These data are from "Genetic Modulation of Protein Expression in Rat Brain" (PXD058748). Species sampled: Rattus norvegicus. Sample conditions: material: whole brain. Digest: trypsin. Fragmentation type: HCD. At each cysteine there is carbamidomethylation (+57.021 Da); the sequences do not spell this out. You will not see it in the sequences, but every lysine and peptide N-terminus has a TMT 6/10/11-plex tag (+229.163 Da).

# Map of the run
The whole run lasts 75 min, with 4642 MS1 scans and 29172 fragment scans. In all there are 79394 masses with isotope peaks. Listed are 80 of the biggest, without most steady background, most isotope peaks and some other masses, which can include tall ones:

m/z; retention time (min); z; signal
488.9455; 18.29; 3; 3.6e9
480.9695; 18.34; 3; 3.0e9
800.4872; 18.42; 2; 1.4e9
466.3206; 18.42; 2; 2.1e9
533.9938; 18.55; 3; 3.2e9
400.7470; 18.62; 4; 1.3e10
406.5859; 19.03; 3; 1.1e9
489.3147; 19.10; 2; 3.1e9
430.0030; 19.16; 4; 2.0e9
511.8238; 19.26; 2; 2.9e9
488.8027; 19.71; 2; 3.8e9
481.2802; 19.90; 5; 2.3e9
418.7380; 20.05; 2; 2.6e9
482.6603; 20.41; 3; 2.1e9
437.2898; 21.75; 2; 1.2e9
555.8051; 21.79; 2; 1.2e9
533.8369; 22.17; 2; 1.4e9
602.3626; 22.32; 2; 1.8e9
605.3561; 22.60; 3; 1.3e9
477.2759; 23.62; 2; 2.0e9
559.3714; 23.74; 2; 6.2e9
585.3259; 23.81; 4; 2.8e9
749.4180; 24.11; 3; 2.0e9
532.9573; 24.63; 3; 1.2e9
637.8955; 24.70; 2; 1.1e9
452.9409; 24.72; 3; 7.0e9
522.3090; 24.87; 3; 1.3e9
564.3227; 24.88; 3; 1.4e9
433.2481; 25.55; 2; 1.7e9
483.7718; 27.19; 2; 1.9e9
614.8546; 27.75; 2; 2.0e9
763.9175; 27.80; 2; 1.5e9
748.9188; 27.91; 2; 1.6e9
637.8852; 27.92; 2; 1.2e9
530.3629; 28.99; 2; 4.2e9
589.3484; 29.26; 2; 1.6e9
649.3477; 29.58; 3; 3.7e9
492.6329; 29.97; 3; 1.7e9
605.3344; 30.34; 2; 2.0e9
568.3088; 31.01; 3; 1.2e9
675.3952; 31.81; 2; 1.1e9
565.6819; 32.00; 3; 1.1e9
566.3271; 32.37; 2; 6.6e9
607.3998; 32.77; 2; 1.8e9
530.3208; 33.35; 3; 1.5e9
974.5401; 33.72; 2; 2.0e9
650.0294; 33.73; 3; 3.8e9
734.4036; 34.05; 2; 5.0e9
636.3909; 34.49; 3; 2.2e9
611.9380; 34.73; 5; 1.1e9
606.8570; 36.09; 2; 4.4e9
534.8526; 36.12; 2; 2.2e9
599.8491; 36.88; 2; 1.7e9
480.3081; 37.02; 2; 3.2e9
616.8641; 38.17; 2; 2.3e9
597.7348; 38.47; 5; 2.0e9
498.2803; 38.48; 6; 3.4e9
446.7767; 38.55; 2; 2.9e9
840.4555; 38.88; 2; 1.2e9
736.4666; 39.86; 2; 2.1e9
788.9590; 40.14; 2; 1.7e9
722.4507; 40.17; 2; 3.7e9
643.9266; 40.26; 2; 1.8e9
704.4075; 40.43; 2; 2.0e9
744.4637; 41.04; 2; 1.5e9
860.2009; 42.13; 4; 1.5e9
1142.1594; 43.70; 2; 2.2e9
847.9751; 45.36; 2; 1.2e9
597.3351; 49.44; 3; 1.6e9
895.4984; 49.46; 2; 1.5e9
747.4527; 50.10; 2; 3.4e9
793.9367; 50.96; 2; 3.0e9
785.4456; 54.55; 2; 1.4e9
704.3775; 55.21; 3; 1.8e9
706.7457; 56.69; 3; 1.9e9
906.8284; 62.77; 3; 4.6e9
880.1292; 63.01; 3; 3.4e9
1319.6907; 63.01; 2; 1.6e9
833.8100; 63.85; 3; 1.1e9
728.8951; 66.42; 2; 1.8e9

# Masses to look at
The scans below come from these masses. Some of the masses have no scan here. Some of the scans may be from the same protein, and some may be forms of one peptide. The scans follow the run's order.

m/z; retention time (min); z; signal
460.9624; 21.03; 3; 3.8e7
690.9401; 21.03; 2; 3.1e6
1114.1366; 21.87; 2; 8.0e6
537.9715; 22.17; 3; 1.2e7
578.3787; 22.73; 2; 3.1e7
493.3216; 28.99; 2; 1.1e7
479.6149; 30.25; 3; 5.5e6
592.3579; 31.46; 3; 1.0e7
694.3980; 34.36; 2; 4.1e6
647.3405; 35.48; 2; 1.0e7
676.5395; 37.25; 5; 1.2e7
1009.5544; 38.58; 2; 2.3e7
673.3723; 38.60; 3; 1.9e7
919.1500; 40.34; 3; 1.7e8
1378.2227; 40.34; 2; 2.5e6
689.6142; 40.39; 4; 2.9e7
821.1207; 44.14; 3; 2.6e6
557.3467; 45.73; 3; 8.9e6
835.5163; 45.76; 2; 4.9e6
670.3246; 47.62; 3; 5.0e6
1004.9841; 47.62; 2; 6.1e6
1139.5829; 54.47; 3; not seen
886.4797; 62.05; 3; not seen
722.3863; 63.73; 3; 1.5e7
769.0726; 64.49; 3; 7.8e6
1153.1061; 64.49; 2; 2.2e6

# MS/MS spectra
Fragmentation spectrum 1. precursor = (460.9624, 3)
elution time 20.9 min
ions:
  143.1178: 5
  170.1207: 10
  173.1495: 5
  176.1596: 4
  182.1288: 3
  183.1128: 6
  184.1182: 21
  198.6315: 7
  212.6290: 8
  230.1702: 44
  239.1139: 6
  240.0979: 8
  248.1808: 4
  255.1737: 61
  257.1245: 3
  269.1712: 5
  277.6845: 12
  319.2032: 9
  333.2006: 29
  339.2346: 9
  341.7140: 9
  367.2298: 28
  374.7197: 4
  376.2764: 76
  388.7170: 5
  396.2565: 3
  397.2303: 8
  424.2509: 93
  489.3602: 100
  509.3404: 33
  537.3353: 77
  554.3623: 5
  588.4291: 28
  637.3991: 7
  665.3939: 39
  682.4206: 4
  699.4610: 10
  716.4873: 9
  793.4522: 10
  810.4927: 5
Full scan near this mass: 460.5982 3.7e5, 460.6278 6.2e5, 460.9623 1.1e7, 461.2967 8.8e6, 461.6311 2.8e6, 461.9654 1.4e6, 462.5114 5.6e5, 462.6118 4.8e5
Call: HGIQQVLK
Confidence: 99%
Peak labels:
y2: 489.3602
b2: 424.2509
b3: 537.3353
y1: 376.2764
tag ion: 230.1702
b4: 665.3939
a3: 509.3404
b4^2: 333.2006
b1: 367.2298
y3: 588.4291
b1^2: 184.1182
b5: 793.4522
y4-NH3: 699.4610
a1: 339.2346
y4: 716.4873
b2^2: 212.6290
b5^2: 397.2303
a4: 637.3991
b3^2: 269.1712
b5-NH3^2: 388.7170
a2: 396.2565
internal QQ: 257.1245

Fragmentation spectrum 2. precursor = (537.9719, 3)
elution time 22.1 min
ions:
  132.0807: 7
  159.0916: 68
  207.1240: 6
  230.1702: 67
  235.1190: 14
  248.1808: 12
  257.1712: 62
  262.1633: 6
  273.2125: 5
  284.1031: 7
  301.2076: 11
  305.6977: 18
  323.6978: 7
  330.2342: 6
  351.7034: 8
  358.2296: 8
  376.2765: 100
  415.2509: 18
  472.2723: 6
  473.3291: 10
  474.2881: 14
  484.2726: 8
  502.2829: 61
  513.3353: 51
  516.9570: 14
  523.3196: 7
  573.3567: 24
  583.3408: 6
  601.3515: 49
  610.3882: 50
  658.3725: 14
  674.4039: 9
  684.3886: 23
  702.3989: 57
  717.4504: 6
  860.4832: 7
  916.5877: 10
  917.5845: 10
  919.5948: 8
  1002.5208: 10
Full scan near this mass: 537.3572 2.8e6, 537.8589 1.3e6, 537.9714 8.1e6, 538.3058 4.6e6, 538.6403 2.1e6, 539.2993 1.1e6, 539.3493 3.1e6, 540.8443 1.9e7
Call: ANSVTWNPHK
Confidence: 99%
Peak labels:
y1: 376.2765
imm(W): 159.0916
tag ion: 230.1702
y2^2: 257.1712
b3: 502.2829
b5: 702.3989
y2: 513.3353
y3: 610.3882
b4: 601.3515
a4: 573.3567
b5-H2O: 684.3886
b2: 415.2509
y3^2: 305.6977
a3: 474.2881
internal PH: 235.1190
b1: 301.2076
b7: 1002.5208
a5: 674.4039
b3-H2O: 484.2726
b4-H2O: 583.3408
internal PH-CO: 207.1240
a1: 273.2125

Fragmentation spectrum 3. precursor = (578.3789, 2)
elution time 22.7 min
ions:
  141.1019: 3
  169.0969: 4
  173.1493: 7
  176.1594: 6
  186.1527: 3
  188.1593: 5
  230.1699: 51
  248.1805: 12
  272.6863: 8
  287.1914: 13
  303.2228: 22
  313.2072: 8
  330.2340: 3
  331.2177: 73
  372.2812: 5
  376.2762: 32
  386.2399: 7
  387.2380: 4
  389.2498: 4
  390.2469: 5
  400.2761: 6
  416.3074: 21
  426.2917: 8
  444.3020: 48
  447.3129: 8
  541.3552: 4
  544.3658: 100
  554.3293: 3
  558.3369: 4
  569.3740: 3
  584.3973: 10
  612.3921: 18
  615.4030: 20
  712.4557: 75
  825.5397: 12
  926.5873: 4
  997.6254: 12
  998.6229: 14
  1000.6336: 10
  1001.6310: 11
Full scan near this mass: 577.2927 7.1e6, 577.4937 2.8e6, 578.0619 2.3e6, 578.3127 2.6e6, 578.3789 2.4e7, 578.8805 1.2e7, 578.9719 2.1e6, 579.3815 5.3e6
Call: TLPAPAK
Confidence: 99%
Peak labels:
y3: 544.3658
y5: 712.4557
b1: 331.2177
tag ion: 230.1699
b2: 444.3020
y1: 376.2762
a1: 303.2228
a2: 416.3074
y4: 615.4030
b4: 612.3921
y6: 825.5397
a4: 584.3973
y2: 447.3129
b2-H2O: 426.2917
b3: 541.3552
internal PA: 169.0969
internal PA-CO: 141.1019
precursor-H2O^2: 569.3740

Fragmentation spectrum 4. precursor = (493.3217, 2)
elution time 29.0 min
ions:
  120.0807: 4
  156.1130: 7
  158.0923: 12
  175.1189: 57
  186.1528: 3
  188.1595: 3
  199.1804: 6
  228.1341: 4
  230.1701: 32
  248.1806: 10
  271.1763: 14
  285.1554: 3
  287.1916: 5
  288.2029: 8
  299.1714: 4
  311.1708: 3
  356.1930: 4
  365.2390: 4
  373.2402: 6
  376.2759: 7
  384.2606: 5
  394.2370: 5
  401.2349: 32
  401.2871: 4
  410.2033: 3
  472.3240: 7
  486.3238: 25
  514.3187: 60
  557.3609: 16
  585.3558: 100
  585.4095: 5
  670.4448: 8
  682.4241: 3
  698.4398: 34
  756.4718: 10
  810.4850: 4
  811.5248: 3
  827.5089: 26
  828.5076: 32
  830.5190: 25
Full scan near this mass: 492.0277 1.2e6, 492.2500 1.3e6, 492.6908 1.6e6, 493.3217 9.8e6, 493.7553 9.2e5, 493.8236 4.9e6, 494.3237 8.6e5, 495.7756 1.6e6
Call: GNLALLR
Confidence: 50%
Could also be: GNLAIIR, 50%
I/L variants: identical fragment masses.
Peak labels (top candidate):
b4: 585.3558
b3: 514.3187
y1: 175.1189
b5: 698.4398
tag ion: 230.1701
b2: 401.2349
a3: 486.3238
a4: 557.3609
y2-NH3: 271.1763
y1-NH3: 158.0923
a5: 670.4448
y2: 288.2029
y4: 472.3240
a2: 373.2402
b1: 287.1916
y5: 585.4095
y3-NH3: 384.2606
internal NLA: 299.1714
y3: 401.2871
internal NL: 228.1341
b6: 811.5248
y6-NH3: 682.4241

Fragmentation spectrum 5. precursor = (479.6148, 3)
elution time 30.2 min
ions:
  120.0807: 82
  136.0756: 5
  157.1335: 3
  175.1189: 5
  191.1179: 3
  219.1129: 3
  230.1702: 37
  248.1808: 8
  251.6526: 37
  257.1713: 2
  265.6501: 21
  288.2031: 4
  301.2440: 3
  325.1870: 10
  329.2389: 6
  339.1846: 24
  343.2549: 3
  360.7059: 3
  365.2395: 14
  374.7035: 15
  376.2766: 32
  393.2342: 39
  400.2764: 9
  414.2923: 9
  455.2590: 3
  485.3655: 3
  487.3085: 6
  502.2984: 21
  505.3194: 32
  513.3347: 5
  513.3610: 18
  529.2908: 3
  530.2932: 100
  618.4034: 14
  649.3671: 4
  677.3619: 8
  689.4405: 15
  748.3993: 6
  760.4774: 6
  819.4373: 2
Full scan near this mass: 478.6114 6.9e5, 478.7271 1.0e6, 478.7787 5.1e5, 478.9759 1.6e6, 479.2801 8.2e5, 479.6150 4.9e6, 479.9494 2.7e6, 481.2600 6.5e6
Call: YHFAALEK
Confidence: 99%
Peak labels:
b2: 530.2932
imm(F): 120.0807
b1: 393.2342
tag ion: 230.1702
y2: 505.3194
y1: 376.2766
b3^2: 339.1846
a2: 502.2984
b2^2: 265.6501
y4: 689.4405
b4^2: 374.7035
y3: 618.4034
a1: 365.2395
b3: 677.3619
y2-H2O: 487.3085
y5: 760.4774
b4: 748.3993
imm(Y): 136.0756
a3: 649.3671
internal FA-CO: 191.1179
internal FA: 219.1129
b5: 819.4373

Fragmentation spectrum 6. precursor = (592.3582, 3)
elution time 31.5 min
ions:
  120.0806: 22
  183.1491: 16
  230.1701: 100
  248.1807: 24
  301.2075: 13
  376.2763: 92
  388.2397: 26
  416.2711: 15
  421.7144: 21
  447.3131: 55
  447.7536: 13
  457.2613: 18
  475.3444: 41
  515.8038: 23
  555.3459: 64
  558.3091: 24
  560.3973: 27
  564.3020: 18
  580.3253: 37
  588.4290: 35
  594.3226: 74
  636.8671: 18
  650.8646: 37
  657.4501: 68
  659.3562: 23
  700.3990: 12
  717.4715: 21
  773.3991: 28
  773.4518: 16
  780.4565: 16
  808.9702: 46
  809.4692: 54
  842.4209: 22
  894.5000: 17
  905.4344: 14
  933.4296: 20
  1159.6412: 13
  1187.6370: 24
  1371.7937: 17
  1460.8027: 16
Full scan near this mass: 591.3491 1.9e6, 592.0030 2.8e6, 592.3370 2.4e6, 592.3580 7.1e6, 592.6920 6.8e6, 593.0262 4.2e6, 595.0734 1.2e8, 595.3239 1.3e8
Call: SVRPQNFELVK
Confidence: 99%
Peak labels:
tag ion: 230.1701
y1: 376.2763
b8^2: 594.3226
b3-NH3: 555.3459
y2: 475.3444
b9^2: 650.8646
y3: 588.4290
b8: 1187.6370
imm(F): 120.0806
y4: 717.4715
b6-NH3: 894.5000
b5-NH3: 780.4565
b2: 416.2711
b6-NH3^2: 447.7536
a8: 1159.6412
b10^2: 700.3990

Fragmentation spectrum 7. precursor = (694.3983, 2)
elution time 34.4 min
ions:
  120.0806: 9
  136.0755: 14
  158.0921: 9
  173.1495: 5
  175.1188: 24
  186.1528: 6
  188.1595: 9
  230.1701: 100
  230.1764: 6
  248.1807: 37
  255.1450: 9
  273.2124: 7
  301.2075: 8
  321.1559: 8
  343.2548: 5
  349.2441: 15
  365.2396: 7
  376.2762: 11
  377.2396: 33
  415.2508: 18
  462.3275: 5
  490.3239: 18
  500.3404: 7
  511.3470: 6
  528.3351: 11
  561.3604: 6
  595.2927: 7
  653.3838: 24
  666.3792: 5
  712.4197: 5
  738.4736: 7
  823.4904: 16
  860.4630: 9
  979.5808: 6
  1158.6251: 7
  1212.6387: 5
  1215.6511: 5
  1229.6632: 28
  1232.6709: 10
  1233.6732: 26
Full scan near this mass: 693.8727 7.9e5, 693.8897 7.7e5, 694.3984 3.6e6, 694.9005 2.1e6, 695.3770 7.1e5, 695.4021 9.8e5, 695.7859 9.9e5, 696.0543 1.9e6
Call: ANIPSVAFSPR
Confidence: 99%
Peak labels:
tag ion: 230.1701
y1: 175.1188
b2: 415.2508
b3: 528.3351
imm(F): 120.0806
y1-NH3: 158.0921
y2-NH3: 255.1450
y8: 860.4630
b1: 301.2075
a3: 500.3404
a1: 273.2124
b5: 712.4197

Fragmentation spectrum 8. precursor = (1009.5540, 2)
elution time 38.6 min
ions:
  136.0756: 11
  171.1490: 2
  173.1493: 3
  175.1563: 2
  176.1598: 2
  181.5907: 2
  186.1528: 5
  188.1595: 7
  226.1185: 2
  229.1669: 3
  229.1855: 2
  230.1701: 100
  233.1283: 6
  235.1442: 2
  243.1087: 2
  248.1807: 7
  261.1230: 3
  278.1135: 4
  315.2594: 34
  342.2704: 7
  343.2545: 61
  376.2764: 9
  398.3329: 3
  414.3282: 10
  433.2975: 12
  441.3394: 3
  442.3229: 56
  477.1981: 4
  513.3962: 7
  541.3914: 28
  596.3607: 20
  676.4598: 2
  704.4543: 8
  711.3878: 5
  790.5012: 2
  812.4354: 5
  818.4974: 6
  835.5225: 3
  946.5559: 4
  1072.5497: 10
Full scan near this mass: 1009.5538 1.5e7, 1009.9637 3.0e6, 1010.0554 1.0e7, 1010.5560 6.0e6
Call: IVVYNQPYTDYGK
Confidence: 99%
Peak labels:
tag ion: 230.1701
b1: 343.2545
b2: 442.3229
a1: 315.2594
b3: 541.3914
y3: 596.3607
y2: 433.2975
imm(Y): 136.0756
y7: 1072.5497
a2: 414.3282
y1: 376.2764
b4: 704.4543
a3: 513.3962
internal PY-CO: 233.1283
b5: 818.4974
y5: 812.4354
y4: 711.3878
internal YN: 278.1135
internal PYTD: 477.1981
b6: 946.5559
internal PY: 261.1230
internal QP: 226.1185
a4: 676.4598
a5: 790.5012
internal NQ: 243.1087

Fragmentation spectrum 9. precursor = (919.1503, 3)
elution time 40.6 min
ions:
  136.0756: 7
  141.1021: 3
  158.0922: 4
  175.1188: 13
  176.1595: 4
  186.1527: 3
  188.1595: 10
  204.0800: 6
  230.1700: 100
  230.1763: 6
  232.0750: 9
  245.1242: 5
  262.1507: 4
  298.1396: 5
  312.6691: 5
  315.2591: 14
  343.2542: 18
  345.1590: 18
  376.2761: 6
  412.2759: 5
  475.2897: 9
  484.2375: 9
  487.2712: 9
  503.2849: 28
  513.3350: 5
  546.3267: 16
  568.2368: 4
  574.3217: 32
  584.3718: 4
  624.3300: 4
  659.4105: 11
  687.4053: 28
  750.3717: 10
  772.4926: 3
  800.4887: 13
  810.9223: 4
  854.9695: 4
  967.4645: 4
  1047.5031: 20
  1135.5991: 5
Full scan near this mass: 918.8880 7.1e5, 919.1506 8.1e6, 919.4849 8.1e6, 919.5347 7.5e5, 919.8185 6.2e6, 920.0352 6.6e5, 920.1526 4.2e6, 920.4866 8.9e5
Call: LCALLYGDSEKPAESGGSVTSR
Confidence: 90%
Peak labels:
tag ion: 230.1700
b3: 574.3217
b2: 503.2849
b4: 687.4053
y11: 1047.5031
b1: 343.2542
internal CAL: 345.1590
a3: 546.3267
a1: 315.2591
y1: 175.1188
b5: 800.4887
a4: 659.4105
y8: 750.3717
a2: 475.2897
internal CA: 232.0750
imm(Y): 136.0756
internal CA-CO: 204.0800
internal PAE: 298.1396
b8: 1135.5991
y2-NH3: 245.1242
y14^2: 810.9223
y1-NH3: 158.0922
b11^2: 854.9695
y2: 262.1507
a5: 772.4926

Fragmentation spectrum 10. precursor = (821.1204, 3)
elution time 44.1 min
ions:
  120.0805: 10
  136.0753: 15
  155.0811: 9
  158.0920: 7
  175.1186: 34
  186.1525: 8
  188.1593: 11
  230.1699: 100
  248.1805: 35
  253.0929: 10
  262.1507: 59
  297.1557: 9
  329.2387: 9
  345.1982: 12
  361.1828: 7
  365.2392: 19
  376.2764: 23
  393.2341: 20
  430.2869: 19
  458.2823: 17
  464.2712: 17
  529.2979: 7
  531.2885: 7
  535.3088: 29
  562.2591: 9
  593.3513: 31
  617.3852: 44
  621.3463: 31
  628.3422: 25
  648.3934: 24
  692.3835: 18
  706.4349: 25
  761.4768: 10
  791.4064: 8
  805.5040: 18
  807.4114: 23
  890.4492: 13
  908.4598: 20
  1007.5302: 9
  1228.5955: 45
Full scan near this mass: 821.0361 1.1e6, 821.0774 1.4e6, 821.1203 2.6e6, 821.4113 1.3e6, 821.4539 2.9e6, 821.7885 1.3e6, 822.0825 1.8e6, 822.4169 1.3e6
Call: YAALLKDPAQALGEQGDSR
Confidence: 99%
Peak labels:
tag ion: 230.1699
y2: 262.1507
y12: 1228.5955
b7^2: 617.3852
y1: 175.1186
b3: 535.3088
b4: 648.3934
b1: 393.2341
a1: 365.2392
b2: 464.2712
imm(Y): 136.0753
b5: 761.4768
internal PAQ: 297.1557
y5: 562.2591
y1-NH3: 158.0920
Apparently also in the isolation window: DLYANTVLSGGTTM(+15.99)YPGIADR (3+, m/z 820.75): y3 361.1828, b2 458.2823, y5 531.2885, b3 621.3463, y6 628.3422, b4 692.3835, y7 791.4064

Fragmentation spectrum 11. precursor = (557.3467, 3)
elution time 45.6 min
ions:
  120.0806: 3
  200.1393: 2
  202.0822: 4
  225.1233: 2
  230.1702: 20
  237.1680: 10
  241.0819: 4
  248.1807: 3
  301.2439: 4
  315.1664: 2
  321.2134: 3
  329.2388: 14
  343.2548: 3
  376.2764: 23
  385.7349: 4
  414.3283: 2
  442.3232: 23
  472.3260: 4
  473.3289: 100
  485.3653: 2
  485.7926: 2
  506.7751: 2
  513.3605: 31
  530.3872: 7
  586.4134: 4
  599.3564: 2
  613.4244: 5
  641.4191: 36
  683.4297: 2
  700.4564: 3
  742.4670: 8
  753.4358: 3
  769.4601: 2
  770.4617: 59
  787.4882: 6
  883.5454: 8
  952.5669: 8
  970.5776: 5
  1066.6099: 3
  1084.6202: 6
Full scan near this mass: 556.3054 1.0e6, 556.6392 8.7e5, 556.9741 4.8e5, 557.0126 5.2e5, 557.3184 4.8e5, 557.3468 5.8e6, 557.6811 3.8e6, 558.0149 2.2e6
Call: VIAQELSNLPK
Confidence: 99%
Peak labels:
y2: 473.3289
b5: 770.4617
b4: 641.4191
b3: 513.3605
y1: 376.2764
b2: 442.3232
tag ion: 230.1702
b1: 329.2388
y2^2: 237.1680
b6: 883.5454
b7-H2O: 952.5669
a5: 742.4670
y5: 787.4882
b8: 1084.6202
b7: 970.5776
a4: 613.4244
a1: 301.2439
y3: 586.4134
internal SN: 202.0822
y5-NH3^2: 385.7349
y4: 700.4564
b5-NH3: 753.4358
b8-H2O: 1066.6099
internal LSN: 315.1664
y4-NH3: 683.4297
a2: 414.3283
a3: 485.3653

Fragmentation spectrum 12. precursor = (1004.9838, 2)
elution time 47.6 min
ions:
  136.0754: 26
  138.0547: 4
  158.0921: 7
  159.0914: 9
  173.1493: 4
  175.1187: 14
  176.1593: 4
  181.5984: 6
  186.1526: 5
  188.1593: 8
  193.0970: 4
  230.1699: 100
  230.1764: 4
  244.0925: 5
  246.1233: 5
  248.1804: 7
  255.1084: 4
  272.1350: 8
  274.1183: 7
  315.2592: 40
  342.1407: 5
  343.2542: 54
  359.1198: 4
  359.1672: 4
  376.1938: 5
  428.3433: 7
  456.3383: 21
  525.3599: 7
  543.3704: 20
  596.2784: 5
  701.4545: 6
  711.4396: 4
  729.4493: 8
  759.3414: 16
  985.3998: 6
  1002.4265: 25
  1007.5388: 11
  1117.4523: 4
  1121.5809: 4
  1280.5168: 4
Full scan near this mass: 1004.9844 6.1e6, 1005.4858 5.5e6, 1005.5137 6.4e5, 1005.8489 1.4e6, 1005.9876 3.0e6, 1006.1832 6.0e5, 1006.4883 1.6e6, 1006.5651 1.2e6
Call: LISWYDNEYGYSNR
Confidence: 99%
Peak labels:
tag ion: 230.1699
b1: 343.2542
a1: 315.2592
imm(Y): 136.0754
y8: 1002.4265
b2: 456.3383
b3: 543.3704
y6: 759.3414
y1: 175.1187
b6: 1007.5388
imm(W): 159.0914
y2-NH3: 272.1350
b4: 729.4493
a2: 428.3433
internal SW: 274.1183
y1-NH3: 158.0921
b3-H2O: 525.3599
a4: 701.4545
y8-NH3: 985.3998
y5: 596.2784
internal SW-CO: 246.1233
y3: 376.1938
internal NE: 244.0925
b4-H2O: 711.4396
y3-NH3: 359.1672
y10: 1280.5168
internal DNE: 359.1198
b7: 1121.5809
y9: 1117.4523

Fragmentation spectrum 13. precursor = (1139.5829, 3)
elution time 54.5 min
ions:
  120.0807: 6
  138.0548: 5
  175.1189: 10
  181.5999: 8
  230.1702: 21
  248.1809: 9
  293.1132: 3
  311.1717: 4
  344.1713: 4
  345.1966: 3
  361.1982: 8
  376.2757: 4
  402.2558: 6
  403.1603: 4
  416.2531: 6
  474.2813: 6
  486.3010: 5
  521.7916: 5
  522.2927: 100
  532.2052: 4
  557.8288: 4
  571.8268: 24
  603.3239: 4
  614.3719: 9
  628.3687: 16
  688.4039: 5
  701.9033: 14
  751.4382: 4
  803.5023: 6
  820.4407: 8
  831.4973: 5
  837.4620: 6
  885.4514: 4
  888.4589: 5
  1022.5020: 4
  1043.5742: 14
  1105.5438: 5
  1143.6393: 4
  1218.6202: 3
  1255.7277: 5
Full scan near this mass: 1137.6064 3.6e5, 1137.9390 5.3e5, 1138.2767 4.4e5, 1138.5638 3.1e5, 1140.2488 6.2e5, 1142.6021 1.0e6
Call: DKEPDVLFVGDSM(+15.99)VQLM(+15.99)QQYEIWR
Confidence: 99%
Peak labels:
b5^2: 522.2927
b6^2: 571.8268
tag ion: 230.1702
b7^2: 628.3687
b8^2: 701.9033
b5: 1043.5742
y1: 175.1189
y2: 361.1982
imm(F): 120.0807
a3: 803.5023
y3: 474.2813
b11^2: 837.4620
b3^2: 416.2531
b3: 831.4973
y8-CH4SO: 1105.5438
b7: 1255.7277
y7: 1022.5020
y2-NH3: 344.1713
b9^2: 751.4382
y4: 603.3239
y9-CH4SO: 1218.6202
b1: 345.1966
internal YE: 293.1132

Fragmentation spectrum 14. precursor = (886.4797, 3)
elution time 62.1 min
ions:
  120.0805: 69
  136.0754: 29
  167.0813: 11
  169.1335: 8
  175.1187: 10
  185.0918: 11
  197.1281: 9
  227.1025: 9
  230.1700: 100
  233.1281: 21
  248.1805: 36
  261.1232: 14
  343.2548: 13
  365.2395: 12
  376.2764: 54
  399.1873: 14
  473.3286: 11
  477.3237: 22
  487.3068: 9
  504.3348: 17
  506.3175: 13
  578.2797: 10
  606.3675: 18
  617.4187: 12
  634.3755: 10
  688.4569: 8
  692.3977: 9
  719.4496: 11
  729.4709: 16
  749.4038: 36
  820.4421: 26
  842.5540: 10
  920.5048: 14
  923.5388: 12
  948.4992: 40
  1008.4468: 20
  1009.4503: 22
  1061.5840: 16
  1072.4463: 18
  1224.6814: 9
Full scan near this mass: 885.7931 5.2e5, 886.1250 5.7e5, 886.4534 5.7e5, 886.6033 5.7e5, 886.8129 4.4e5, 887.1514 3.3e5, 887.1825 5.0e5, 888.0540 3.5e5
Call: LYQDAQLPSVDFQGFLETK
Confidence: 99%
Peak labels:
tag ion: 230.1700
imm(F): 120.0805
y1: 376.2764
b6: 948.4992
b4: 749.4038
imm(Y): 136.0754
b5: 820.4421
y2: 477.3237
y3: 606.3675
b7: 1061.5840
internal PSVD: 399.1873
a6: 920.5048
b2: 506.3175
b1: 343.2548
y6: 923.5388
internal PS: 185.0918
y4: 719.4496
internal PS-H2O: 167.0813
b3: 634.3755

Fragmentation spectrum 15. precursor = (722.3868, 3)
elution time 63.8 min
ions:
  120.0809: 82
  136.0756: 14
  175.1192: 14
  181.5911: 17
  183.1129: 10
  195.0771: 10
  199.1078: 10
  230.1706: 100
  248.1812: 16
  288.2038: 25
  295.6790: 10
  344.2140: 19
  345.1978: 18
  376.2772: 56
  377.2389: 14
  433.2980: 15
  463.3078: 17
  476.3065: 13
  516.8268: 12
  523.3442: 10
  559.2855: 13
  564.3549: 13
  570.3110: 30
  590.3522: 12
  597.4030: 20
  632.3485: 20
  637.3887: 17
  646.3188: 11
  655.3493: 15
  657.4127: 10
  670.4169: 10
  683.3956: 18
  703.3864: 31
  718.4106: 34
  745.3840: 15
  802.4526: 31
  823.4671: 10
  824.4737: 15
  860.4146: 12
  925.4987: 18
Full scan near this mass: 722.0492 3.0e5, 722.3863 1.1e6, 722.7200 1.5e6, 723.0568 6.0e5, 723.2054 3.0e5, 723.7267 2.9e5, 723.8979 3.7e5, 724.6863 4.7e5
Call: FVNQIVDFLDVSPEGTR
Confidence: 99%
Peak labels:
tag ion: 230.1706
imm(F): 120.0809
b4: 718.4106
y7: 745.3840
b1: 377.2389
y1: 175.1192
y5: 559.2855
b2: 476.3065
b3: 590.3522
y8: 860.4146
y6: 646.3188

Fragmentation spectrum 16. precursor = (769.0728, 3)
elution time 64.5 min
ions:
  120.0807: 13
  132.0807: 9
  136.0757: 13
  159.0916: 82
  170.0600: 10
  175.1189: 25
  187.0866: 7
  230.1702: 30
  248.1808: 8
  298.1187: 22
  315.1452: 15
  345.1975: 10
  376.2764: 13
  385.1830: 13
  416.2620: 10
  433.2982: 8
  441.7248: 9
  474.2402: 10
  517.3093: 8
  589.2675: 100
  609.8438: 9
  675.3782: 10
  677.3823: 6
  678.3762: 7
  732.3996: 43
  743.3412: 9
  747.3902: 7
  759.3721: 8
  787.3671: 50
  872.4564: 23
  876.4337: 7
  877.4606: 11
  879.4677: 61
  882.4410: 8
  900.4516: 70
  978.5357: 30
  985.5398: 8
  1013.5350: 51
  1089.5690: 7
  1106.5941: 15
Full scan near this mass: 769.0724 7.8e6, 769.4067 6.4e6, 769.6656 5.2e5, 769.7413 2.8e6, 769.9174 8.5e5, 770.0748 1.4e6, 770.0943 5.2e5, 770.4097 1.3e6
Call: DEDPTLLWQVFGSATGLAR
Confidence: 99%
Peak labels:
b3: 589.2675
imm(W): 159.0916
b6: 900.4516
y9: 879.4677
b7: 1013.5350
b5: 787.3671
y8: 732.3996
y10: 978.5357
tag ion: 230.1702
y1: 175.1189
a6: 872.4564
internal WQ: 315.1452
y11: 1106.5941
imm(F): 120.0807
b1: 345.1975
b2: 474.2402
y7: 675.3782
y4: 416.2620
y5: 517.3093
a5: 759.3721
a7: 985.5398
b6-H2O: 882.4410
y11-NH3: 1089.5690

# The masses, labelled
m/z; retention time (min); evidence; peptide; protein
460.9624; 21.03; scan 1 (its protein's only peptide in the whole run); HGIQQVLK; Prkar1b (rests on one peptide)
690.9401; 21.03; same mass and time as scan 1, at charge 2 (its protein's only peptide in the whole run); HGIQQVLK; Prkar1b (rests on one peptide)
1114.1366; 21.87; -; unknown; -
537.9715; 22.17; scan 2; ANSVTWNPHK; Gad2 (or a close relative)
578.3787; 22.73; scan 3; TLPAPAK; Cpne1
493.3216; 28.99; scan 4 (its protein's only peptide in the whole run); GNLALLR (I or L uncertain); Erich6 (rests on one peptide)
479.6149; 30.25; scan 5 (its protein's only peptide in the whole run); YHFAALEK; Cwf19l1 (rests on one peptide)
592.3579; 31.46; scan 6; SVRPQNFELVK; Matrilin-4 (A6JX79)
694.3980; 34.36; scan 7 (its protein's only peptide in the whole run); ANIPSVAFSPR; Dcaf4 (rests on one peptide)
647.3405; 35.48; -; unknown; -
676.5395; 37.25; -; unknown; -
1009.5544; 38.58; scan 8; IVVYNQPYTDYGK; Cpq
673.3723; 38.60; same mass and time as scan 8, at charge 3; IVVYNQPYTDYGK; Cpq
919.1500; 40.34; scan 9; LCALLYGDSEKPAESGGSVTSR; Gad2
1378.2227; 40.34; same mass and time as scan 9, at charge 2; LCALLYGDSEKPAESGGSVTSR; Gad2
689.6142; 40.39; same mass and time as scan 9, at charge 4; LCALLYGDSEKPAESGGSVTSR; Gad2
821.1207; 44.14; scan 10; YAALLKDPAQALGEQGDSR; Wdfy3
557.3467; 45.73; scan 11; VIAQELSNLPK; Ptprn2
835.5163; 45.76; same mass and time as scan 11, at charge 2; VIAQELSNLPK; Ptprn2
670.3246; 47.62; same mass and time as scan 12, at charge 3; LISWYDNEYGYSNR; Gapdh
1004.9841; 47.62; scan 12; LISWYDNEYGYSNR; Gapdh
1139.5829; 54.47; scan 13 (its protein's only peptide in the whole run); DKEPDVLFVGDSM(+15.99)VQLM(+15.99)QQYEIWR; Pafah1b2 (rests on one peptide)
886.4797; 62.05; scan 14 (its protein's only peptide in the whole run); LYQDAQLPSVDFQGFLETK; Tmlhe (rests on one peptide)
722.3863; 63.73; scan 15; FVNQIVDFLDVSPEGTR; Matrilin-4 (A6JX79)
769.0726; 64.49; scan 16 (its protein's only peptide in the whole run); DEDPTLLWQVFGSATGLAR; Cacna2d1 (rests on one peptide)
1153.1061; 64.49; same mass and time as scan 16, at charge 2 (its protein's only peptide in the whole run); DEDPTLLWQVFGSATGLAR; Cacna2d1 (rests on one peptide)

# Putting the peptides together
- Scans 2 and 9: 2 peptides of Glutamate decarboxylase 2 (Gad2, Q05683). These scans cover residues 44-65 and 387-396 of its 585 residues. 1 of the peptides could also come from a close relative.
- Scans 6 and 15: 2 peptides of Matrilin-4 (Matn4_predicted, A6JX79). These scans cover residues 411-421 and 423-439 of its 637 residues.